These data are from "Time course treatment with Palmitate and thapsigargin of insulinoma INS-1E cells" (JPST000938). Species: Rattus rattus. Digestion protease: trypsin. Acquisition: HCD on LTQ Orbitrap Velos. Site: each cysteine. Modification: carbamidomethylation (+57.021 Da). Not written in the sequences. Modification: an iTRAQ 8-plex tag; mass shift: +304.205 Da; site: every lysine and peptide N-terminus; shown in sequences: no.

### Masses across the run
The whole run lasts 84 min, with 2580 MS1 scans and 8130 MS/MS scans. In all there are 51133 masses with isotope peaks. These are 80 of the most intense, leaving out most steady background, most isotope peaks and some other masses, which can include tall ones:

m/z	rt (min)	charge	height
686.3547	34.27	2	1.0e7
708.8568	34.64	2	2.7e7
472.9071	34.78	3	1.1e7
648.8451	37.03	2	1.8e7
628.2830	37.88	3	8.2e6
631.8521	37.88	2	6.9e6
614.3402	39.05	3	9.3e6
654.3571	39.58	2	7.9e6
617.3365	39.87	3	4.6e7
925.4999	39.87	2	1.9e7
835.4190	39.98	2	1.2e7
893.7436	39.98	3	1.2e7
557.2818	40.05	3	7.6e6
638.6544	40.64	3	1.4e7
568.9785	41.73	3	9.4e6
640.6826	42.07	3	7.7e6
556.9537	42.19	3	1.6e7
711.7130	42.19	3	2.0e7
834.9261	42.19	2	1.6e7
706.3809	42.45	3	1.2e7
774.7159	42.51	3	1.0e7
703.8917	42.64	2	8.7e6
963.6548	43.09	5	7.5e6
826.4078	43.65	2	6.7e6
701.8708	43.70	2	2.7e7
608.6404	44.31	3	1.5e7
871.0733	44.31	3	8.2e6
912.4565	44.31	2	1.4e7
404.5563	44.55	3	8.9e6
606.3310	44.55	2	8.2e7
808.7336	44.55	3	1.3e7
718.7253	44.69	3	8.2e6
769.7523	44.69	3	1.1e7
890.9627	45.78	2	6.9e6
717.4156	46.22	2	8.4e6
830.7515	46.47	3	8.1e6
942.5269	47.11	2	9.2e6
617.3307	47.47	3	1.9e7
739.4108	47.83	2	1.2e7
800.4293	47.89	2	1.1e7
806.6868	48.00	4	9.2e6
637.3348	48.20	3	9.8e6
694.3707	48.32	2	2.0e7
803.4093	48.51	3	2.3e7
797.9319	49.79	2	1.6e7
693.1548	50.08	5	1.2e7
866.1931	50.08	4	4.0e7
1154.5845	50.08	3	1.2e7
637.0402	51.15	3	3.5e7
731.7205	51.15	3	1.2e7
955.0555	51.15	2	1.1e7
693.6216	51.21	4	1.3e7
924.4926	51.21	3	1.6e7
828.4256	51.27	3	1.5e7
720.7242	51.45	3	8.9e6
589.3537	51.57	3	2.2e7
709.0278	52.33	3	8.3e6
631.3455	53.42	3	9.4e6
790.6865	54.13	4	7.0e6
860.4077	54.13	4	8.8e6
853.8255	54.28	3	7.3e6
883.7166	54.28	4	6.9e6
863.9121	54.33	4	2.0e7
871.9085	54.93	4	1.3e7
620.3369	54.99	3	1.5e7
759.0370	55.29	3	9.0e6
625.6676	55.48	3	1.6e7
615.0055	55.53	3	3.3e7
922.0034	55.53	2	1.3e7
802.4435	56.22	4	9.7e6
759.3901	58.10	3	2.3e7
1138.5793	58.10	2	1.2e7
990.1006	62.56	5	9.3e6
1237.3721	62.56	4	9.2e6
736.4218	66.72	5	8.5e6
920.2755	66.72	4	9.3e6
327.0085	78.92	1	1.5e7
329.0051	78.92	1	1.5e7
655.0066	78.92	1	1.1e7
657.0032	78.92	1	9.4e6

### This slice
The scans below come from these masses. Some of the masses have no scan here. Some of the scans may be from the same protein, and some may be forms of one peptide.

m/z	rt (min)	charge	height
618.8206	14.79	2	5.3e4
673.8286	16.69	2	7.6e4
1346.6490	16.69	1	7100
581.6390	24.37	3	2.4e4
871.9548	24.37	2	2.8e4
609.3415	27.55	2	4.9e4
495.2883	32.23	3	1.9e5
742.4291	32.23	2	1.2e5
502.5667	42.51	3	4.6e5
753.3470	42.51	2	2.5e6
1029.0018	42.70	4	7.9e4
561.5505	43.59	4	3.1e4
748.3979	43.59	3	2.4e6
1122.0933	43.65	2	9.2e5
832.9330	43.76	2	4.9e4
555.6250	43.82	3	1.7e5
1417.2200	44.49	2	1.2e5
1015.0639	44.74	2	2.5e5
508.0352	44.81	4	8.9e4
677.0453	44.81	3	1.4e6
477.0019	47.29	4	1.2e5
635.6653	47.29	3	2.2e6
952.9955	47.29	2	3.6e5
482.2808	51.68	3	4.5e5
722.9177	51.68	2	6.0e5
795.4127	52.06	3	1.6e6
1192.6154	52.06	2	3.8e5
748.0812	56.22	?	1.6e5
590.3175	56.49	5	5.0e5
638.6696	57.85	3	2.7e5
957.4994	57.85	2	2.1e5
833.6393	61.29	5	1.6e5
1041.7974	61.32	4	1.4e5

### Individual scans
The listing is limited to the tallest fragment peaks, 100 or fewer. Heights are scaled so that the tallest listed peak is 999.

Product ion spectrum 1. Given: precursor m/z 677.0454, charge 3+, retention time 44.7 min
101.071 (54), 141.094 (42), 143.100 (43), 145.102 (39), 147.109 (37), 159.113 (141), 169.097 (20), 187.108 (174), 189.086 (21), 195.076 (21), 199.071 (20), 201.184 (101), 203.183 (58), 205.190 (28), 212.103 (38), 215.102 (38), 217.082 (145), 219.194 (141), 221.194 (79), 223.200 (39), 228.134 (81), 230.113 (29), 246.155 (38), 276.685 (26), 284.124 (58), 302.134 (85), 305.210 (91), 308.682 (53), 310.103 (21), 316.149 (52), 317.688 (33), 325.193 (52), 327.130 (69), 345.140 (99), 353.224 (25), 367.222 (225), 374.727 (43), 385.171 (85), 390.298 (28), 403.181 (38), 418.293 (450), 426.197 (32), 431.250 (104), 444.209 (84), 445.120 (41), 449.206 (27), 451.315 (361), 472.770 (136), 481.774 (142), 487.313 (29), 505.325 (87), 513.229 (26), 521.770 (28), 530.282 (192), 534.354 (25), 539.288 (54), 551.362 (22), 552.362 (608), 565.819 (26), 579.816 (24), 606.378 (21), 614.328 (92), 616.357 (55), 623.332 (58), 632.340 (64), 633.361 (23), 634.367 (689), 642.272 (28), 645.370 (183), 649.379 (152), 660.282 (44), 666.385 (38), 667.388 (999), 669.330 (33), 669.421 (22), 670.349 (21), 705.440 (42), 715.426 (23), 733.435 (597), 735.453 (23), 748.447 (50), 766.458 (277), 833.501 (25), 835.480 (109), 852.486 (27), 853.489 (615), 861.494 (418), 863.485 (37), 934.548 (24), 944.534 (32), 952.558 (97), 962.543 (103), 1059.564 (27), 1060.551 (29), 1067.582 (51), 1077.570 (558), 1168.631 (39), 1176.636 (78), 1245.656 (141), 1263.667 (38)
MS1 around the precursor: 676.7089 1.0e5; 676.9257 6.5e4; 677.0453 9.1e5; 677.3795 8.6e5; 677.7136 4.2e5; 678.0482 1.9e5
Top candidate: ISEVQTDVSVDTK (prob. 0.99)
Peak assignments:
immonium Q: 101.071
VS-28 internal: 159.113
VS-18 internal: 169.097
VS internal: 187.108
SE-28 internal: 189.086
SE-18 internal: 199.071
QT-18 internal: 212.103
DV internal: 215.102
SE internal: 217.082
VQ internal: 228.134
QT internal: 230.113
y2^2+: 276.685
DVS-18 internal: 284.124
DVS internal: 302.134
cleaved tag: 305.210
SEV internal: 316.149
y3-18^2+: 325.193
QTD-18 internal: 327.130
QTD internal: 345.140
y4-18^2+: 374.727
a1: 390.298
TDVS internal: 403.181
b1: 418.293
SEVQ internal: 444.209
y1: 451.315
b2-18: 487.313
b2: 505.325
y2-18: 534.354
y2: 552.362
a3: 606.378
b3-18: 616.357
b3: 634.367
y3-18: 649.379
y3: 667.388
a4: 705.440
b4-18: 715.426
b4: 733.435
y4-18: 748.447
y4: 766.458
a5: 833.501
y5-18: 835.480
y5: 853.489
b5: 861.494
y6-18: 934.548
b6-18: 944.534
y6: 952.558
b6: 962.543
b7-18: 1059.564
b7-18 isotope: 1060.551
y7: 1067.582
b7: 1077.570
y8: 1168.631
b8: 1176.636
b9-18: 1245.656
b9: 1263.667

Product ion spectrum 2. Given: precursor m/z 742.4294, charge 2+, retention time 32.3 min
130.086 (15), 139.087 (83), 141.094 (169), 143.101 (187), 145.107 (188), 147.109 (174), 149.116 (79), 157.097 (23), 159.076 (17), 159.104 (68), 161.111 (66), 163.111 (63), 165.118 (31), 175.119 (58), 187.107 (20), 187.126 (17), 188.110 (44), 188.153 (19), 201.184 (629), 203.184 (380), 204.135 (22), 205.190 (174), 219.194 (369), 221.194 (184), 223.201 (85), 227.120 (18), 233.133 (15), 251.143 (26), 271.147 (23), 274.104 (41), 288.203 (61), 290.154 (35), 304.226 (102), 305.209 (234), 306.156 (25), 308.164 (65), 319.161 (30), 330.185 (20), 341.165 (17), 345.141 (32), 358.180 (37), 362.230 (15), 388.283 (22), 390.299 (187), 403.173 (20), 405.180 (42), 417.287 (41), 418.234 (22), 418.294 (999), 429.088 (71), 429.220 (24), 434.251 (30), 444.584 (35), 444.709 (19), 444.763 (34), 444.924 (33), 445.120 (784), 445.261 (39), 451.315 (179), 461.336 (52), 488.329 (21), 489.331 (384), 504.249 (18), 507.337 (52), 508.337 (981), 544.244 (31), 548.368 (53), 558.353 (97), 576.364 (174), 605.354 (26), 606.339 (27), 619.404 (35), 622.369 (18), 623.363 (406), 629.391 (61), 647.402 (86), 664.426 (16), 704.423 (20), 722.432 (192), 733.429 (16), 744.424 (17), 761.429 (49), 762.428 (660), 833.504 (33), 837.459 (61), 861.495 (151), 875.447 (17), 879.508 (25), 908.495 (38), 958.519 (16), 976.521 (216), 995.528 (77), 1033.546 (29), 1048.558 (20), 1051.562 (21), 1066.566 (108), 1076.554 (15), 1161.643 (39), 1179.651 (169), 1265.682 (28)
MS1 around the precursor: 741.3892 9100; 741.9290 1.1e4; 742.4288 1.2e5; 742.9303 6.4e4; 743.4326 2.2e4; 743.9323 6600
Top candidate: LASADVN[+0.9840]GK (prob. 0.99)
Peak assignments:
AS internal: 159.076
SAD internal: 274.104
cleaved tag: 305.209
ASAD internal: 345.141
a1: 390.299
b1: 418.294
y1: 451.315
a2: 461.336
b2: 489.331
y2: 508.337
a3: 548.368
b3-18: 558.353
b3: 576.364
y3-18: 605.354
y3-17: 606.339
a4: 619.404
y3: 623.363
b4-18: 629.391
b4: 647.402
y4-18: 704.423
y4: 722.432
prec-18^2+: 733.429
b5-18: 744.424
b5: 762.428
a6: 833.504
y5: 837.459
b6: 861.495
y6: 908.495
b7-18: 958.519
b7: 976.521
y7: 995.528
b8: 1033.546
y8-18: 1048.558
y8: 1066.566

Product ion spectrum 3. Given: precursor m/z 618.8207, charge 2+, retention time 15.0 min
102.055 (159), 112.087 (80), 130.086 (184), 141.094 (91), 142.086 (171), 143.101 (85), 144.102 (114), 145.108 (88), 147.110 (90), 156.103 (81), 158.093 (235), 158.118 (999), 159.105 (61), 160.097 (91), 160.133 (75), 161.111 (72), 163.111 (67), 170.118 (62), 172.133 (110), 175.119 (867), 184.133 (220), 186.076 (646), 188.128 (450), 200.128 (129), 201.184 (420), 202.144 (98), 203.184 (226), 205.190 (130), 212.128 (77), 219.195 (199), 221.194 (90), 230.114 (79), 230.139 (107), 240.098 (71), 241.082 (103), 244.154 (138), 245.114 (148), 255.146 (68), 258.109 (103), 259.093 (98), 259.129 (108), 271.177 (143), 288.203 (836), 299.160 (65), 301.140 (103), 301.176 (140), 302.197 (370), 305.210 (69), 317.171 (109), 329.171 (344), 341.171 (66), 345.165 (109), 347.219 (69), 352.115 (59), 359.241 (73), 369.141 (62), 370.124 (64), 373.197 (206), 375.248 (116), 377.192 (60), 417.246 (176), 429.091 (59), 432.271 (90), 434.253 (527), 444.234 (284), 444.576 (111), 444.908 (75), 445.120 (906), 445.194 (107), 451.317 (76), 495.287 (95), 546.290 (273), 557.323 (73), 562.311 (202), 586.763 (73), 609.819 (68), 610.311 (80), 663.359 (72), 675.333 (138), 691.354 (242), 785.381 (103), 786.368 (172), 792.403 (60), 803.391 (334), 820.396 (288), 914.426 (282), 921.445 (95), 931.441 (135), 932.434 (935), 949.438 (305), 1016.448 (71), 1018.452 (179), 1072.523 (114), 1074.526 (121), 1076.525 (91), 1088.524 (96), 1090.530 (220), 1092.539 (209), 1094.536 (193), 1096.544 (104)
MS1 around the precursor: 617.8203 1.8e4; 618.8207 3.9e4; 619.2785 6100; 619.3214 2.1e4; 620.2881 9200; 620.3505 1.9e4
Top candidate: EQEEELR (prob. 0.90)
Peak assignments:
immonium E: 102.055
immonium R-17: 112.087
y1-17: 158.093
y1: 175.119
y2-17: 271.177
y2: 288.203
cleaved tag: 305.210
y3: 417.246
b1: 434.253
y4: 546.290
b2: 562.311
prec-18^2+: 609.819
prec-17^2+: 610.311
a3: 663.359
y5: 675.333
b3: 691.354
y6-18: 785.381
y6-17: 786.368
a4: 792.403
y6: 803.391
b4: 820.396
a5: 921.445
b5-18: 931.441
b5: 949.438

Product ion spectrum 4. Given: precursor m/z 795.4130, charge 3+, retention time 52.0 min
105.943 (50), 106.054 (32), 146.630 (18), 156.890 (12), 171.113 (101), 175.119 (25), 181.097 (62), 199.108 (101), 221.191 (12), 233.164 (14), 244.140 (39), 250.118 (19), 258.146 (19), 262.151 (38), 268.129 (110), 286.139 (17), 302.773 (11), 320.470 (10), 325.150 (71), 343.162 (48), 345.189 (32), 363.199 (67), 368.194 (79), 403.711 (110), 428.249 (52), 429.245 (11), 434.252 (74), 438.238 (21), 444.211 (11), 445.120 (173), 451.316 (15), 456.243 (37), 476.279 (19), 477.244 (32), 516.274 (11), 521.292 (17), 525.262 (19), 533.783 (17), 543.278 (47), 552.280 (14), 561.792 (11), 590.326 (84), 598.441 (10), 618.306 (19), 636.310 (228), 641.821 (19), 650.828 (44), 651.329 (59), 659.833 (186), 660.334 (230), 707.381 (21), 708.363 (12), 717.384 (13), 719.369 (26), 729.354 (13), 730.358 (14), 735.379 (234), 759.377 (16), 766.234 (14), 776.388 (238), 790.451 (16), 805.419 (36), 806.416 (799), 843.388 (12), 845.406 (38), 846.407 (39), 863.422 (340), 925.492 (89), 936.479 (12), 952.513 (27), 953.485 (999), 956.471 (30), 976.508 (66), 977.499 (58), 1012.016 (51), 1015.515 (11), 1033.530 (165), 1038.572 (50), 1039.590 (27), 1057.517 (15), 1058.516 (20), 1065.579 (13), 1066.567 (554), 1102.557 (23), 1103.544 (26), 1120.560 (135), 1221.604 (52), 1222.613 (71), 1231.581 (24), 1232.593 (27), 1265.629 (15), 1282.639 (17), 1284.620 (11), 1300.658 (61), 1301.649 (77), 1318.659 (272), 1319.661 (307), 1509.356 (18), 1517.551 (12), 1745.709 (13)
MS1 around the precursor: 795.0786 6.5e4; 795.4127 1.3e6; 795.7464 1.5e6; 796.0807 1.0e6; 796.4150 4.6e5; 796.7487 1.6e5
Top candidate: ESDVAFIPTSGLSGENLTSR (prob. 0.99)
Peak assignments:
VA internal: 171.113
y1: 175.119
PT-18 internal: 181.097
PT internal: 199.108
y2-18: 244.140
SGL internal: 258.146
y2: 262.151
DVA internal: 286.139
PTSG internal: 343.162
y3-18: 345.189
y3: 363.199
AFIP internal: 429.245
b1: 434.252
PTSGL internal: 456.243
y4: 476.279
b2: 521.292
PTSGLS internal: 543.278
y5: 590.326
b3-18: 618.306
b3: 636.310
y13-18^2+: 650.828
y13-17^2+: 651.329
y13^2+: 659.833
y13^2+ isotope: 660.334
a4: 707.381
y6: 719.369
b4: 735.379
y7: 776.388
b5: 806.416
y8-18: 845.406
y8-18 isotope: 846.407
y8: 863.422
a6: 925.492
b6: 953.485
y9: 976.508
y9 isotope: 977.499
y10-18: 1015.515
y10: 1033.530
a7: 1038.572
a7 isotope: 1039.590
b7: 1066.567
y11-18: 1102.557
y11-17: 1103.544
y11: 1120.560
y12: 1221.604
y12 isotope: 1222.613
y13-18: 1300.658
y13-17: 1301.649
y13: 1318.659
y13 isotope: 1319.661

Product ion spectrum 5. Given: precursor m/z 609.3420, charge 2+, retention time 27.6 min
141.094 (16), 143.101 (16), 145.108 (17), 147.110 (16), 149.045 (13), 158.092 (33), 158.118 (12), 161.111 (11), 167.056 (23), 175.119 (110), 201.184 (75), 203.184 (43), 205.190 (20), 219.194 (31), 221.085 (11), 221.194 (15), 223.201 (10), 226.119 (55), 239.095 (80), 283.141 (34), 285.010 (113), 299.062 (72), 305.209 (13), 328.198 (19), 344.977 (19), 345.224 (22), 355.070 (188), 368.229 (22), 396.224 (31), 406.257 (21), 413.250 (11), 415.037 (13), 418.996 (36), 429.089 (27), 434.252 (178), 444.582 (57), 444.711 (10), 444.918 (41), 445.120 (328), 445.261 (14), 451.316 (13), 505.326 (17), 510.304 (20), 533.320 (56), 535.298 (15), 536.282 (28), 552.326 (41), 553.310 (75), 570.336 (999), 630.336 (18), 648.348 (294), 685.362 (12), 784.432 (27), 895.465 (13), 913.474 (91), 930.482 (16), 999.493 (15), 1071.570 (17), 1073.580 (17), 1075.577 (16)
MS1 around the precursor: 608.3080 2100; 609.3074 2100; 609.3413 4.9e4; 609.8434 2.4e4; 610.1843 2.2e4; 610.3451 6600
Top candidate: EVDPQGLR (prob. 0.99)
Peak assignments:
y1-17: 158.092
y1: 175.119
PQ internal: 226.119
PQG internal: 283.141
cleaved tag: 305.209
y3-17: 328.198
y3: 345.224
PQGL internal: 396.224
a1: 406.257
b1: 434.252
a2: 505.326
b2: 533.320
y5-17: 553.310
y5: 570.336
b3-18: 630.336
b3: 648.348
y6: 685.362
y7: 784.432
b6: 930.482

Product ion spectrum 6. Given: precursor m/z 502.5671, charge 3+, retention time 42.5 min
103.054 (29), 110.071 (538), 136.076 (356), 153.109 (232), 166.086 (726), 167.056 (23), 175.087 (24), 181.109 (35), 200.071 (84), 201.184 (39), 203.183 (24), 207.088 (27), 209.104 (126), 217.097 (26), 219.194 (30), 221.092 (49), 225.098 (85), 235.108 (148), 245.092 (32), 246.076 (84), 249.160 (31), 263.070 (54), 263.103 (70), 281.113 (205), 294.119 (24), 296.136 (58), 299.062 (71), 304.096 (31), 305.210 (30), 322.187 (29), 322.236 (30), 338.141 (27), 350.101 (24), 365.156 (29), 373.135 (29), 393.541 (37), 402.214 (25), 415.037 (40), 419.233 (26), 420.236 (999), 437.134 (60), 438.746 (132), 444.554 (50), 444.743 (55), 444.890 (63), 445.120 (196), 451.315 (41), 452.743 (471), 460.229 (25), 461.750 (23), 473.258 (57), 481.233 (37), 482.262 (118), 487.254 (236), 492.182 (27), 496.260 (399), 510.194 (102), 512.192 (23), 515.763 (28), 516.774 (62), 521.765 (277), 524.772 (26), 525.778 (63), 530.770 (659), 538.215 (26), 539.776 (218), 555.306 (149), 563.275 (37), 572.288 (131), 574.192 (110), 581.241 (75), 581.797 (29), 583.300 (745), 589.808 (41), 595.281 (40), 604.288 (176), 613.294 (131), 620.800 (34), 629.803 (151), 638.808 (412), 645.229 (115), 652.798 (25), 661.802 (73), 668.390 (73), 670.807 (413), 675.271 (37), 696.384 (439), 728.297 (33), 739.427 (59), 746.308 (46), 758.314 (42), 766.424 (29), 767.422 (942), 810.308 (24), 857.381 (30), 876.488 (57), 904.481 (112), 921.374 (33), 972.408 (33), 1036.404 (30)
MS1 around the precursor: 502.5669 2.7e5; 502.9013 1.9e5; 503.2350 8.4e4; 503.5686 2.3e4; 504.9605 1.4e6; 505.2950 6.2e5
Top candidate: DYLAHSSM[+15.9949]DF (prob. 0.99)
Peak assignments:
immonium H: 110.071
immonium Y: 136.076
y1: 166.086
AH-28 internal: 181.109
HS-18 internal: 207.088
AH internal: 209.104
HS internal: 225.098
M[+15.9949]D internal: 263.070
y2-18: 263.103
y2: 281.113
AHS internal: 296.136
cleaved tag: 305.210
LAH internal: 322.187
SM[+15.9949]D internal: 350.101
b1: 420.236
SSM[+15.9949]D internal: 437.134
b5^2+: 452.743
prec-64^3+: 481.233
b6-18^2+: 487.254
b6^2+: 496.260
b7-18^2+: 530.770
y5-64: 538.215
b7^2+: 539.776
a2: 555.306
b2: 583.300
b8-18^2+: 604.288
b8^2+: 613.294
b9-18^2+: 661.802
a3: 668.390
b9^2+: 670.807
y6-64: 675.271
b3: 696.384
a4: 739.427
y7-64: 746.308
b4: 767.422
y7: 810.308
a5: 876.488
b5: 904.481

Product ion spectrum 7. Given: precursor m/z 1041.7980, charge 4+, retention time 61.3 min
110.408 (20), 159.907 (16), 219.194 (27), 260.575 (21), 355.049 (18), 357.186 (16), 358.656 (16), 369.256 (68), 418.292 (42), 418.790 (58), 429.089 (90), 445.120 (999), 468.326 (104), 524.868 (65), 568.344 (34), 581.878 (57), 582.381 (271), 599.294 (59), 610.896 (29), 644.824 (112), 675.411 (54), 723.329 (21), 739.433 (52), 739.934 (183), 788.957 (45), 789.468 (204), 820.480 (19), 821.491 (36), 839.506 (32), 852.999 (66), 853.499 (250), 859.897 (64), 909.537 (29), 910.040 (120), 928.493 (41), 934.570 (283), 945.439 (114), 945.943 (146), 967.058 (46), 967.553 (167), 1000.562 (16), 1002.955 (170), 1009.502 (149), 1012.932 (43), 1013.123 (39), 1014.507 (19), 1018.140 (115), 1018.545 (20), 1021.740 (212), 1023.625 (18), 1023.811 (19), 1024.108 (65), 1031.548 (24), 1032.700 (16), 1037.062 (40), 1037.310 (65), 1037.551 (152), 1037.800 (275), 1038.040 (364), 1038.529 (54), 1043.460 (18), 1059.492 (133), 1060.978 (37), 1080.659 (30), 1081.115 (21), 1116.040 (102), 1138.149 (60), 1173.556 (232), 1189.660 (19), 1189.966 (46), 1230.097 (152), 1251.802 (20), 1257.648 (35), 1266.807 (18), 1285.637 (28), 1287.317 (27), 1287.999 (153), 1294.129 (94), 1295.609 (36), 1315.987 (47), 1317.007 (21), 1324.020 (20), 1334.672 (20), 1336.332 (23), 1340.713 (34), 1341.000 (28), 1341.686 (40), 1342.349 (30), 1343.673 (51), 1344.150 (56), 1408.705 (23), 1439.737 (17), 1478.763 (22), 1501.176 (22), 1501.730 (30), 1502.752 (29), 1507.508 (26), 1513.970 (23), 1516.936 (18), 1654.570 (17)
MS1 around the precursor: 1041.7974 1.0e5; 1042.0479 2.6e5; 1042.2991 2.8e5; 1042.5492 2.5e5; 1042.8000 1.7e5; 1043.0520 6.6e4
Top candidate: KVVLDGEEVQIDILDTAGQEDYAAIRDNYFR (prob. 0.99)
Peak assignments:
b1^2+: 369.256
b2^2+: 418.790
b3^2+: 468.326
b4^2+: 524.868
b5^2+: 582.381
y4: 599.294
b6^2+: 610.896
y10^2+: 644.824
b7^2+: 675.411
b8^2+: 739.934
b9^2+: 789.468
b10^2+: 853.499
b11^2+: 910.040
y16^2+: 945.439
y16^2+ isotope: 945.943
b12^2+: 967.553
y17^2+: 1002.955
b13^2+: 1024.108
prec-18^4+: 1037.310
prec-17^4+: 1037.551
prec-17^4+ isotope: 1037.800
prec-17^4+ 2nd isotope: 1038.040
y18^2+: 1059.492
y19^2+: 1116.040
b15^2+: 1138.149
y20^2+: 1173.556
y21^2+: 1230.097
y22^2+: 1294.129
y23-18^2+: 1334.672
y23^2+: 1343.673

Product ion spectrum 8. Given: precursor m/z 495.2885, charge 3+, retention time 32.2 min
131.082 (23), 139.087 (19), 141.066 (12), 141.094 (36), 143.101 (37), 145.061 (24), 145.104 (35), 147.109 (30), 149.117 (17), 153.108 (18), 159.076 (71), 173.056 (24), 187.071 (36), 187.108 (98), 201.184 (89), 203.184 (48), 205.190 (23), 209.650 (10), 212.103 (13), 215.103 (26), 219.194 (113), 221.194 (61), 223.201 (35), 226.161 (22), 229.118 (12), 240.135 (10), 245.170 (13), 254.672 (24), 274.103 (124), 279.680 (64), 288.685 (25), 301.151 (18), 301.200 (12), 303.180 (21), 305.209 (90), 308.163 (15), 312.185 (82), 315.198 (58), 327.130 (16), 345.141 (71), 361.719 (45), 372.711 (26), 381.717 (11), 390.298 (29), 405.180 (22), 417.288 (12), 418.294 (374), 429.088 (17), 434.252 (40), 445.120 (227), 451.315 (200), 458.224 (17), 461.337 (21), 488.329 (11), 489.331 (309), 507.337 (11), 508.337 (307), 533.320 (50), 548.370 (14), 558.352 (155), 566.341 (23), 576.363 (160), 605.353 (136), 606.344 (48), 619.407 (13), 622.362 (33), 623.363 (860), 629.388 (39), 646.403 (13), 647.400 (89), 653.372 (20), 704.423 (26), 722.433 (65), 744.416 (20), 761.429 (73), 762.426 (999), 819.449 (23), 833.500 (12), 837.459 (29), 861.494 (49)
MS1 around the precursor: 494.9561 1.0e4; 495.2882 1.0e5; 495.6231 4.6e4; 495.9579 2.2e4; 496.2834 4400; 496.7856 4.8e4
The same neutral mass as scan 2, in a different charge state and at about the same time. Recurring here: that scan's b4, b5, b6, y1, y2, y3, y4 and y5.
Top candidate: LASADVN[+0.9840]GK (prob. 0.99)
Peak assignments:
AS-28 internal: 131.082
AS-18 internal: 141.066
N[+0.9840]G-28 internal: 145.061
AS internal: 159.076
N[+0.9840]G internal: 173.056
AD internal: 187.071
DV-28 internal: 187.108
DV internal: 215.103
y1^2+: 226.161
y2^2+: 254.672
SAD internal: 274.103
cleaved tag: 305.209
y3^2+: 312.185
ASAD internal: 345.141
y4^2+: 361.719
a1: 390.298
b1: 418.294
y1: 451.315
a2: 461.337
b2: 489.331
y2: 508.337
a3: 548.370
b3-18: 558.352
b3: 576.363
y3-18: 605.353
a4: 619.407
y3: 623.363
b4-18: 629.388
b4: 647.400
y4-18: 704.423
y4: 722.433
b5-18: 744.416
b5: 762.426
y5-18: 819.449
a6: 833.500
y5: 837.459
b6: 861.494

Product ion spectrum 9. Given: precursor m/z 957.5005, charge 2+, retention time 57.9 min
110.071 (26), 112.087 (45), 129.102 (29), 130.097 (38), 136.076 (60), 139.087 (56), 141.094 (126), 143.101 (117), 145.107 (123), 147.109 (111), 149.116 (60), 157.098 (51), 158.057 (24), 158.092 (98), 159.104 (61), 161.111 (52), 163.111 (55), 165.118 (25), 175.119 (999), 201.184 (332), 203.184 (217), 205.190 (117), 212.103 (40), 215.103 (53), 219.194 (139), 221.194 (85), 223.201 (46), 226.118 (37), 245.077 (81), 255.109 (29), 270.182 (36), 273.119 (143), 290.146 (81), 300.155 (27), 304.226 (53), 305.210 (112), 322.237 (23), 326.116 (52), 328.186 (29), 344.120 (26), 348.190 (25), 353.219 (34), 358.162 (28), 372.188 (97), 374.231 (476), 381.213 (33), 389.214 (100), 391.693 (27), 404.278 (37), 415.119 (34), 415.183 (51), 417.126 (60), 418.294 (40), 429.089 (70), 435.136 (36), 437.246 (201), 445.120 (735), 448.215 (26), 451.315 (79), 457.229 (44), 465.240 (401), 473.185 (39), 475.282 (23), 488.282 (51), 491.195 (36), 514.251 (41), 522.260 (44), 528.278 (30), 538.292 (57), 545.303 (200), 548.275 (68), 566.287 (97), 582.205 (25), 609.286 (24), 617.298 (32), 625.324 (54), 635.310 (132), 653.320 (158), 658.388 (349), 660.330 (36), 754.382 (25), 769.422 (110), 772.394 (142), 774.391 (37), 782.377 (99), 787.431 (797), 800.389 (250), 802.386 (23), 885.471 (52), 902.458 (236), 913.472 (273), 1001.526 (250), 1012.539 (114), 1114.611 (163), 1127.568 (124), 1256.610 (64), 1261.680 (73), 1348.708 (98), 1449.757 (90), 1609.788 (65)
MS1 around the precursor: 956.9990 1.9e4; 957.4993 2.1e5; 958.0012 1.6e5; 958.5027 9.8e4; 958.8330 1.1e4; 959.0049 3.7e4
Top candidate: CTSFLVDELGVVDR (prob. 0.99)
Peak assignments:
immonium R-17: 112.087
GV-28 internal: 129.102
GV internal: 157.098
y1-17: 158.092
y1: 175.119
VD internal: 215.103
DE internal: 245.077
LGV internal: 270.182
y2-17: 273.119
y2: 290.146
ELG internal: 300.155
cleaved tag: 305.210
LVD internal: 328.186
SFL internal: 348.190
DEL internal: 358.162
y3-17: 372.188
y3: 389.214
DELG internal: 415.183
a1: 437.246
LVDE internal: 457.229
b1: 465.240
y4: 488.282
y5-17: 528.278
a2: 538.292
y5: 545.303
b2-18: 548.275
b2: 566.287
a3: 625.324
b3-18: 635.310
b3: 653.320
y6: 658.388
y7-18: 769.422
a4: 772.394
b4-18: 782.377
y7: 787.431
b4: 800.389
a5: 885.471
y8: 902.458
b5: 913.472
y9: 1001.526
b6: 1012.539
y10: 1114.611
b7: 1127.568
b8: 1256.610
y11: 1261.680
y12: 1348.708
y13: 1449.757

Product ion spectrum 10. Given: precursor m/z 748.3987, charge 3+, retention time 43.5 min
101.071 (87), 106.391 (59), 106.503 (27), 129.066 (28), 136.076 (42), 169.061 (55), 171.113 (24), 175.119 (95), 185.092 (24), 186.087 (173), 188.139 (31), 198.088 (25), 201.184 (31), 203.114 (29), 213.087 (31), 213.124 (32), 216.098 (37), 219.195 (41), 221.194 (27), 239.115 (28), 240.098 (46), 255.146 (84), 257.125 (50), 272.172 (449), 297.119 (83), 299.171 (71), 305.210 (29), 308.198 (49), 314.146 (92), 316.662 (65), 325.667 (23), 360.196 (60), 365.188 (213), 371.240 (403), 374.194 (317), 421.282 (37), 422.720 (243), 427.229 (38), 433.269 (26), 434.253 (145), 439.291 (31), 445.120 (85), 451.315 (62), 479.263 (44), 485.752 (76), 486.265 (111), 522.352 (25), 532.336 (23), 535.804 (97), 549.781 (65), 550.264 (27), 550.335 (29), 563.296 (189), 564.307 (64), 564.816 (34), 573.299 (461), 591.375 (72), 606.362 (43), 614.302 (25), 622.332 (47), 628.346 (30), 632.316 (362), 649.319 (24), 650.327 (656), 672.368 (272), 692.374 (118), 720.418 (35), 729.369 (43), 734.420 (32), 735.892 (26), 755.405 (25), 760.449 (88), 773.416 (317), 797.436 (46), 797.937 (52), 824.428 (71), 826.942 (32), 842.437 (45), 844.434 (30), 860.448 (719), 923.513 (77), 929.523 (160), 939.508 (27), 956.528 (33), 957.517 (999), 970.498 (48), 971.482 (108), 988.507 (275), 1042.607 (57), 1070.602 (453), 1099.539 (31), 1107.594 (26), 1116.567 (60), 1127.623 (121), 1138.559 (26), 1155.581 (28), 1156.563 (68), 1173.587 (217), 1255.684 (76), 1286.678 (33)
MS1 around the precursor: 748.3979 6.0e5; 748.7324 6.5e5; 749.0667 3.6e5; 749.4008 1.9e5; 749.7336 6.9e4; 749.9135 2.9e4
Top candidate: EESPPLIGQQSTVSDVPR (prob. 0.99)
Peak assignments:
immonium Q: 101.071
IG internal: 171.113
y1: 175.119
SP internal: 185.092
GQ internal: 186.087
QS-18 internal: 198.088
QS internal: 216.098
y2-17: 255.146
QQ internal: 257.125
y2: 272.172
IGQ internal: 299.171
cleaved tag: 305.210
PPL internal: 308.198
GQQ internal: 314.146
y3: 371.240
PPLI internal: 421.282
IGQQ internal: 427.229
b1: 434.253
y9-18^2+: 485.752
y4: 486.265
y10-18^2+: 549.781
b2: 563.296
b2 isotope: 564.307
y5: 573.299
PPLIGQ internal: 606.362
a3: 622.332
b3-18: 632.316
b3: 650.327
y6: 672.368
b4-18: 729.369
y7-18: 755.405
y7: 773.416
y15^2+: 797.436
y15^2+ isotope: 797.937
y8-18: 842.437
b5: 844.434
y8: 860.448
a6: 929.523
b6-18: 939.508
b6: 957.517
y9-18: 970.498
y9-17: 971.482
y9: 988.507
a7: 1042.607
b7: 1070.602
y10-17: 1099.539
y10: 1116.567
b8: 1127.623
y11-18: 1155.581
y11-17: 1156.563
y11: 1173.587
b9: 1255.684
y12: 1286.678

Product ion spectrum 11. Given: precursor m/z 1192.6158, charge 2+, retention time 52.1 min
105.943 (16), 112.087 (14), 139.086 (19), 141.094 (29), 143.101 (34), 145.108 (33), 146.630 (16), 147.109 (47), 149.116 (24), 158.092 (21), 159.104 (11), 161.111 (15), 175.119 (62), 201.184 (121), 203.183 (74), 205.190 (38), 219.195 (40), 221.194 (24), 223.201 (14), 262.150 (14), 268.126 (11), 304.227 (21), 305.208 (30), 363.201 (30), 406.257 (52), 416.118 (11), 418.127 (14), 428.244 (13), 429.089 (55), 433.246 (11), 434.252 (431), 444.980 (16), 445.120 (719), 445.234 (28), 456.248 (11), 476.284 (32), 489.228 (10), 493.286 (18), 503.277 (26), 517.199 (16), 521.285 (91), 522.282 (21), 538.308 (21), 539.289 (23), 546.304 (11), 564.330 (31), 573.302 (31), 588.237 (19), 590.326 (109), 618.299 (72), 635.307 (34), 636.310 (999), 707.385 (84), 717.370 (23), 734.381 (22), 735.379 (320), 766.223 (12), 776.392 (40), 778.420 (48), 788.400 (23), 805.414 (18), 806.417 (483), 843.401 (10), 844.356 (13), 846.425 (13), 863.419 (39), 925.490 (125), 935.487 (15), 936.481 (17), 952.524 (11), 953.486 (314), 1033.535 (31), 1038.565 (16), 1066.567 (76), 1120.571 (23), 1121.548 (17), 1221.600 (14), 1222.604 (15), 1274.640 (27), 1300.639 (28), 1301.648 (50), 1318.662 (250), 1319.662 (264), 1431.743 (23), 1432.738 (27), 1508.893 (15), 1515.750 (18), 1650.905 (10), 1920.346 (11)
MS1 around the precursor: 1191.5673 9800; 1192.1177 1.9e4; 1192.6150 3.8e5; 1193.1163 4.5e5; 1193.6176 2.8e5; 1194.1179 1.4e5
Same neutral mass as scan 4, in a different charge state and at about the same time. Recurring here: that scan's y4, y5, y7, y8, y10, y11, y12 and y13.
Top candidate: ESDVAFIPTSGLSGENLTSR (prob. 0.99)
Peak assignments:
immonium R-17: 112.087
y1-17: 158.092
y1: 175.119
y2: 262.150
cleaved tag: 305.208
y3: 363.201
a1: 406.257
b1: 434.252
PTSGL internal: 456.248
y4: 476.284
a2: 493.286
b2-18: 503.277
b2: 521.285
b2 isotope: 522.282
y5-17: 573.302
y5: 590.326
b3-18: 618.299
b3: 636.310
a4: 707.385
b4-18: 717.370
b4: 735.379
y7: 776.392
a5: 778.420
b5-18: 788.400
b5: 806.417
y8: 863.419
a6: 925.490
b6-18: 935.487
b6: 953.486
y10: 1033.535
a7: 1038.565
b7: 1066.567
y11: 1120.571
y12: 1221.600
y12 isotope: 1222.604
y13-18: 1300.639
y13-17: 1301.648
y13: 1318.662
y13 isotope: 1319.662
y14: 1431.743
y14 isotope: 1432.738

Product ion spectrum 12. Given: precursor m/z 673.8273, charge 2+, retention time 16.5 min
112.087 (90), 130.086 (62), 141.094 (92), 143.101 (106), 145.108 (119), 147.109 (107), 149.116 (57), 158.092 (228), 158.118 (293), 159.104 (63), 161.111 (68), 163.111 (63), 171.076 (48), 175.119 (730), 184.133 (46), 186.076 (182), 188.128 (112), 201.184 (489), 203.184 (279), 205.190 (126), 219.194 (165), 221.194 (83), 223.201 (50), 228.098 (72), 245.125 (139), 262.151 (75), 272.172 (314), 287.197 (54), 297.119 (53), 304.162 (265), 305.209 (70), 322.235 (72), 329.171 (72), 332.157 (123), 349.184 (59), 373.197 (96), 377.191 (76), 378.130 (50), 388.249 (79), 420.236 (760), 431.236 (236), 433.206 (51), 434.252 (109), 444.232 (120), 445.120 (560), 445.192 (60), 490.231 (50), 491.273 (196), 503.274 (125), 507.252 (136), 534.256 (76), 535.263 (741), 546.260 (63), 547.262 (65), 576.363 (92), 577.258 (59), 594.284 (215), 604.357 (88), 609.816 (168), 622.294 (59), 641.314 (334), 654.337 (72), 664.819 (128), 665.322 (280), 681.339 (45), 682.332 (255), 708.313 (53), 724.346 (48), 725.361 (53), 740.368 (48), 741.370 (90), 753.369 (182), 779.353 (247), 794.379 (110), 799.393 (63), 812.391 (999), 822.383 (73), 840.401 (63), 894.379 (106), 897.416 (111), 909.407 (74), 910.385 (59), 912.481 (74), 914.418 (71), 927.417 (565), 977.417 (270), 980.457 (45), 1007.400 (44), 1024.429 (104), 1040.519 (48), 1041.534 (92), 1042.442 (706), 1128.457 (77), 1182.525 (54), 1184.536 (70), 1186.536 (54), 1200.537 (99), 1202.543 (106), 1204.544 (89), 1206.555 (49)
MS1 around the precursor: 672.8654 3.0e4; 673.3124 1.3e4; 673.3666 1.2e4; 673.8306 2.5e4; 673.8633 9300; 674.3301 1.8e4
Top candidate: N[+0.9840]DFASGTSSR (prob. 0.99)
Peak assignments:
immonium R-17: 112.087
y1-17: 158.092
y1: 175.119
y2-17: 245.125
y2: 262.151
cleaved tag: 305.209
y3-17: 332.157
y3: 349.184
b1: 420.236
y4-17: 433.206
y5-17: 490.231
y5: 507.252
b2: 535.263
y6-17: 577.258
y6: 594.284
a3: 654.337
prec-18^2+: 664.819
y7: 665.322
b3: 682.332
b4: 753.369
y8-18: 794.379
y8: 812.391
b5-18: 822.383
b5: 840.401
b6: 897.416
y9-18: 909.407
y9-17: 910.385
y9: 927.417
b7-18: 980.457

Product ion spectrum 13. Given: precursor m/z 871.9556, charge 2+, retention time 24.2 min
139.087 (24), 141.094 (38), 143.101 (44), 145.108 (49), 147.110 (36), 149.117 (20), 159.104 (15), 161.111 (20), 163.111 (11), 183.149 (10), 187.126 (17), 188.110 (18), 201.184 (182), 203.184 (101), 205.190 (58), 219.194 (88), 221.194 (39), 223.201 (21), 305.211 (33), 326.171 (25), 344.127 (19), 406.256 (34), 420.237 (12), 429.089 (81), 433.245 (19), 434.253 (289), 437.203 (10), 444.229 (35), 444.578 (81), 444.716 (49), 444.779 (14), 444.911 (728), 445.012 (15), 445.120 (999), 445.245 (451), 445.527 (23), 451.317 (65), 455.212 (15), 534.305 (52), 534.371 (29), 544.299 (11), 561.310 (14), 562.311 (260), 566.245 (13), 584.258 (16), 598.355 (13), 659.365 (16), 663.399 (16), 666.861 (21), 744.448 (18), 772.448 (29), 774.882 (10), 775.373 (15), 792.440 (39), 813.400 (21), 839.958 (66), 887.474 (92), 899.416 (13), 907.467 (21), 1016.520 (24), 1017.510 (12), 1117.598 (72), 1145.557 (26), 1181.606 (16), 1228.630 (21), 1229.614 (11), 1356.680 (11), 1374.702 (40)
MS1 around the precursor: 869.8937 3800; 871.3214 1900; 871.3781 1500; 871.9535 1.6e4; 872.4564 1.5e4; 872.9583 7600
Top candidate: EQPLDEEM[+15.9949]K (prob. 0.99)
Peak assignments:
cleaved tag: 305.211
a1: 406.256
b1: 434.253
y1: 451.317
b2-18: 544.299
b2: 562.311
y2: 598.355
b3: 659.365
y3-64: 663.399
a4: 744.448
b4: 772.448
y4-64: 792.440
prec-64^2+: 839.958
b5: 887.474
y5-64: 907.467
b6: 1016.520
b6 isotope: 1017.510
y7-64: 1117.598
b7: 1145.557
y7: 1181.606

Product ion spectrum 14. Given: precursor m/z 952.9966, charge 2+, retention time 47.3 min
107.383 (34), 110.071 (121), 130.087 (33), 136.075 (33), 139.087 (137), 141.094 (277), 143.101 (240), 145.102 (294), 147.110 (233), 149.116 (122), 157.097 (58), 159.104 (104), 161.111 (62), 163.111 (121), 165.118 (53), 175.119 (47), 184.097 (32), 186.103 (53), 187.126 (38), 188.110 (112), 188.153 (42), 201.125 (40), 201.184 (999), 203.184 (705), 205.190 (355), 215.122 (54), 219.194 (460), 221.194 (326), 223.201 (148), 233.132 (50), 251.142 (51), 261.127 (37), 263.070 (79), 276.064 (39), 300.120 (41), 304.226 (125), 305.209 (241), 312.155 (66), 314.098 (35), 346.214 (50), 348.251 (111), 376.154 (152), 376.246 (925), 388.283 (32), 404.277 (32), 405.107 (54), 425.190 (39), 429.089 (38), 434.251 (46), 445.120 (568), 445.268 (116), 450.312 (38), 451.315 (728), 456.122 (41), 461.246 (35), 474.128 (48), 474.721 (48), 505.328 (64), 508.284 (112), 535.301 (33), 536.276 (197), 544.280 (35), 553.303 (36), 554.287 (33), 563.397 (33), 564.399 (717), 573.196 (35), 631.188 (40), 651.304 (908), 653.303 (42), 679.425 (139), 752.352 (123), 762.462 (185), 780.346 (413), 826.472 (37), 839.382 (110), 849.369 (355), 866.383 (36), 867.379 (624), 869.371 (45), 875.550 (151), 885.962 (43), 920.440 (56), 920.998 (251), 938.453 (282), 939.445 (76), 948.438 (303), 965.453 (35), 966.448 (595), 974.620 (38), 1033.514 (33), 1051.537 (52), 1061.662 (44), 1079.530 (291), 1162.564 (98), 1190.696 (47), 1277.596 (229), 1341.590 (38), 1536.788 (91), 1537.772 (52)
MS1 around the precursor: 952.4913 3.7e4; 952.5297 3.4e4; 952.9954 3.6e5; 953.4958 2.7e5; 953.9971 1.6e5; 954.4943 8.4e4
Top candidate: ACDESVLM[+15.9949]DLK (prob. 0.99)
Peak assignments:
cleaved tag: 305.209
a1: 348.251
LM[+15.9949]D internal: 376.154
b1: 376.246
CDE internal: 405.107
y1: 451.315
a2: 508.284
b2: 536.276
y2: 564.399
b3: 651.304
y3: 679.425
a4: 752.352
y4-64: 762.462
b4: 780.346
a5: 839.382
b5-18: 849.369
b5: 867.379
y5-64: 875.550
prec-64^2+: 920.998
a6: 938.453
a6 isotope: 939.445
b6-18: 948.438
b6: 966.448
y6-64: 974.620
a7: 1051.537
b7: 1079.530
b8-64: 1162.564
y8-64: 1190.696
b9-64: 1277.596
b9: 1341.590

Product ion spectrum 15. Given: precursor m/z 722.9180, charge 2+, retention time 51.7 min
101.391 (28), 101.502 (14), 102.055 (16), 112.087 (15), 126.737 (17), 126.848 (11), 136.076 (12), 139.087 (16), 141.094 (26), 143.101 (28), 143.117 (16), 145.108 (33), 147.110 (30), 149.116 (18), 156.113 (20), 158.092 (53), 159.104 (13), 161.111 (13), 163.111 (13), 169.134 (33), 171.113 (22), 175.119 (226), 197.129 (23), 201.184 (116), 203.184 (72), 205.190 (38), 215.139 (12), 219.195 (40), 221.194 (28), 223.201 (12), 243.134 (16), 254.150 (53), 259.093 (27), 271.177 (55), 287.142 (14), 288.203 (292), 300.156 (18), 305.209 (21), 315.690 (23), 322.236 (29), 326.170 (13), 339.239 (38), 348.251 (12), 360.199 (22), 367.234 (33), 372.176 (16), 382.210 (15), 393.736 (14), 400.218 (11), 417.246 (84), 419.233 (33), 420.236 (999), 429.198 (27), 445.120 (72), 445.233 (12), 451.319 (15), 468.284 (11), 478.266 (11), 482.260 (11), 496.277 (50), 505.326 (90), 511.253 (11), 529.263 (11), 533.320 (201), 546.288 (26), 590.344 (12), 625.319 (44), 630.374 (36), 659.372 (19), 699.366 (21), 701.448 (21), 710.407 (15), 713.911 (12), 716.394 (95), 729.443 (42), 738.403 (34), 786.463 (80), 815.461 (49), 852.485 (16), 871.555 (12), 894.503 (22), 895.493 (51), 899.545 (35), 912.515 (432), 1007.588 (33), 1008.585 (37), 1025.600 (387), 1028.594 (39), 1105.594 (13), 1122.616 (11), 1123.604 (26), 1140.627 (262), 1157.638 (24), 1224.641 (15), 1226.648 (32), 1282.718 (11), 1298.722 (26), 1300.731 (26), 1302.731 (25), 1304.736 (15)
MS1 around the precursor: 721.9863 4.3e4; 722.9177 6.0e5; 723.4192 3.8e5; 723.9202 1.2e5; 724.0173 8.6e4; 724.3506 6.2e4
Top candidate: DLPVGLEELR (prob. 0.99)
Peak assignments:
immonium E: 102.055
immonium R-17: 112.087
GL-28 internal: 143.117
y1-17: 158.092
PV-28 internal: 169.134
GL internal: 171.113
y1: 175.119
PV internal: 197.129
LE-28 internal: 215.139
LE internal: 243.134
PVG internal: 254.150
EE internal: 259.093
y2-17: 271.177
y2: 288.203
GLE internal: 300.156
cleaved tag: 305.209
LPVG internal: 367.234
LEE internal: 372.176
y3-17: 400.218
y3: 417.246
b1: 420.236
GLEE internal: 429.198
PVGLE internal: 496.277
a2: 505.326
y4-17: 529.263
b2: 533.320
y4: 546.288
PVGLEE internal: 625.319
b3: 630.374
y5: 659.372
y6-17: 699.366
a4: 701.448
prec-18^2+: 713.911
y6: 716.394
b4: 729.443
b5: 786.463
y7: 815.461
a6: 871.555
y8-18: 894.503
y8-17: 895.493
b6: 899.545
y8: 912.515
y9-18: 1007.588
y9-18 isotope: 1008.585
y9: 1025.600
b7: 1028.594
b8: 1157.638

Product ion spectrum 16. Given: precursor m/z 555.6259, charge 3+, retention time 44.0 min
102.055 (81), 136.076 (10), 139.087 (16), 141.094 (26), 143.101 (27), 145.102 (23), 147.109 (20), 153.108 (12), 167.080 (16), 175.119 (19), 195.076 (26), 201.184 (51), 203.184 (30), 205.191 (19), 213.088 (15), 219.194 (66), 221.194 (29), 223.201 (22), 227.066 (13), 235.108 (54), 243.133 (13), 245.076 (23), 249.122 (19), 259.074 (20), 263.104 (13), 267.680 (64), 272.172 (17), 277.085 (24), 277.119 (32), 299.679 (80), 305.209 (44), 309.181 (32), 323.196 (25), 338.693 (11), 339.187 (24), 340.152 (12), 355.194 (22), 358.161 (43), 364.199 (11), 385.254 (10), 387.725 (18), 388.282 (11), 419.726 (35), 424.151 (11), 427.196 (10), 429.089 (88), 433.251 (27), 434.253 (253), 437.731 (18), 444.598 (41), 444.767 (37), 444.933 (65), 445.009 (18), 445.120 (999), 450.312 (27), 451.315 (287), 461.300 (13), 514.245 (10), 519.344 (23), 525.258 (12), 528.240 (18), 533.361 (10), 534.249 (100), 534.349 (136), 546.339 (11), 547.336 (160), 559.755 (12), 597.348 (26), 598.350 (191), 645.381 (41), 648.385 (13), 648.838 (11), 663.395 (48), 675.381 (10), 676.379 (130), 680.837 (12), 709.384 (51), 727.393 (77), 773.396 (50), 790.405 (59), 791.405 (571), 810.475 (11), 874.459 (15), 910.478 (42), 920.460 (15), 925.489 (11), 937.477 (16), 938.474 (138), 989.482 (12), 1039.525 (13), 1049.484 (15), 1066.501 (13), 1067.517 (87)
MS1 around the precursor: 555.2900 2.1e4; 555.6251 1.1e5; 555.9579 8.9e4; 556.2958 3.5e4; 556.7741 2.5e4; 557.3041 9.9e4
Top candidate: ELEDFEM[+15.9949]K (prob. 0.99)
Peak assignments:
immonium E: 102.055
ED-18 internal: 227.066
DF-28 internal: 235.108
LE internal: 243.133
ED internal: 245.076
FE-28 internal: 249.122
EM[+15.9949]-18 internal: 259.074
DF internal: 263.104
y2-64^2+: 267.680
EM[+15.9949] internal: 277.085
FE internal: 277.119
y2^2+: 299.679
cleaved tag: 305.209
LED-18 internal: 340.152
y3-18^2+: 355.194
LED internal: 358.161
y3^2+: 364.199
FEM[+15.9949] internal: 424.151
b1: 434.253
y4^2+: 437.731
y1: 451.315
a2: 519.344
y2-64: 534.349
b2: 547.336
y2: 598.350
a3: 648.385
y3-64: 663.395
b3: 676.379
y3-18: 709.384
y3: 727.393
b4-18: 773.396
b4: 791.405
y4: 874.459
a5: 910.478
b5-18: 920.460
y5-64: 925.489
b5: 938.474
y5: 989.482
a6: 1039.525
b6: 1067.517

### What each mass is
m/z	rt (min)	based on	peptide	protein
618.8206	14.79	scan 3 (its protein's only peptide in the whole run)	EQEEELR	Hdgfl2 (rests on one peptide)
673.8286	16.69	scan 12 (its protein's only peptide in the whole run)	N[+0.9840]DFASGTSSR	Gpd2 (rests on one peptide)
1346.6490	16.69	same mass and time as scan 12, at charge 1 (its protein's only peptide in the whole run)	N[+0.9840]DFASGTSSR	Gpd2 (rests on one peptide)
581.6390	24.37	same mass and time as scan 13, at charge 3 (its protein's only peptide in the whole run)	EQPLDEEM[+15.9949]K	Atp1a3 (rests on one peptide)
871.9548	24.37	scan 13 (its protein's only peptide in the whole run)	EQPLDEEM[+15.9949]K	Atp1a3 (rests on one peptide)
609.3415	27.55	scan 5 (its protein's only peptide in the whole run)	EVDPQGLR	Dnm2 (or a close relative) (rests on one peptide)
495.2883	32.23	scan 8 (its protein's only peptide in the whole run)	LASADVN[+0.9840]GK	Wdr11 (rests on one peptide)
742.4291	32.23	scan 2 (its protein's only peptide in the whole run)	LASADVN[+0.9840]GK	Wdr11 (rests on one peptide)
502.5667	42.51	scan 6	DYLAHSSM[+15.9949]DF	Ddx41
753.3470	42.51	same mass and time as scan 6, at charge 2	DYLAHSSM[+15.9949]DF	Ddx41
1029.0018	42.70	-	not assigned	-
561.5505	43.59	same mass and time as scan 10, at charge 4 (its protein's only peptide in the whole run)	EESPPLIGQQSTVSDVPR	Fn1 (rests on one peptide)
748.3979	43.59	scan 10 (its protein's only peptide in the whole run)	EESPPLIGQQSTVSDVPR	Fn1 (rests on one peptide)
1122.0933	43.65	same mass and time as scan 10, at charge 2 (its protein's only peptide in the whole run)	EESPPLIGQQSTVSDVPR	Fn1 (rests on one peptide)
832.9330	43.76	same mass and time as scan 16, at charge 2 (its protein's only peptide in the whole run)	ELEDFEM[+15.9949]K	Abcf2 (rests on one peptide)
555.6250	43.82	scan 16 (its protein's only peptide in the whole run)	ELEDFEM[+15.9949]K	Abcf2 (rests on one peptide)
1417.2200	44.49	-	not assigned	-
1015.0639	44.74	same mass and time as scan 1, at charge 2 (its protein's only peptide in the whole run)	ISEVQTDVSVDTK	Twf1 (rests on one peptide)
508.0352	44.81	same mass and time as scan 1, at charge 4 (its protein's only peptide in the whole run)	ISEVQTDVSVDTK	Twf1 (rests on one peptide)
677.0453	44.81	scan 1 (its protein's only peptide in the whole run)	ISEVQTDVSVDTK	Twf1 (rests on one peptide)
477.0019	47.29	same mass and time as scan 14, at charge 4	ACDESVLM[+15.9949]DLK	Ddx41
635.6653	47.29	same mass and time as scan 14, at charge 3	ACDESVLM[+15.9949]DLK	Ddx41
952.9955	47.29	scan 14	ACDESVLM[+15.9949]DLK	Ddx41
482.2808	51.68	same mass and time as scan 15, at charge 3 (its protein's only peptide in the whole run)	DLPVGLEELR	Kdm5c (rests on one peptide)
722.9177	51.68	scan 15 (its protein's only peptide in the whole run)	DLPVGLEELR	Kdm5c (rests on one peptide)
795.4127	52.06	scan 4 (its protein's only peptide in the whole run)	ESDVAFIPTSGLSGENLTSR	Hbs1l (rests on one peptide)
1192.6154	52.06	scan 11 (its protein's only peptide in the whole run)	ESDVAFIPTSGLSGENLTSR	Hbs1l (rests on one peptide)
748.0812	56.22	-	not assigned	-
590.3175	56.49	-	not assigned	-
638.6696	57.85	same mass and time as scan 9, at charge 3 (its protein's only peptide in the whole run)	CTSFLVDELGVVDR	Mfn2 (rests on one peptide)
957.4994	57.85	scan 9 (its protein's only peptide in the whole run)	CTSFLVDELGVVDR	Mfn2 (rests on one peptide)
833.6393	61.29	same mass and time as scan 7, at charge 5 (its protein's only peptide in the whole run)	KVVLDGEEVQIDILDTAGQEDYAAIRDNYFR	Ralb (or a close relative) (rests on one peptide)
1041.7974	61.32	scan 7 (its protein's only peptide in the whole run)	KVVLDGEEVQIDILDTAGQEDYAAIRDNYFR	Ralb (or a close relative) (rests on one peptide)

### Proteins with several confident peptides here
- Scans 6 and 14: 2 peptides of Probable ATP-dependent RNA helicase DDX41 (Ddx41, A6KAR2, Rattus norvegicus). These scans cover residues 539-549 and 613-622 of its 622 residues.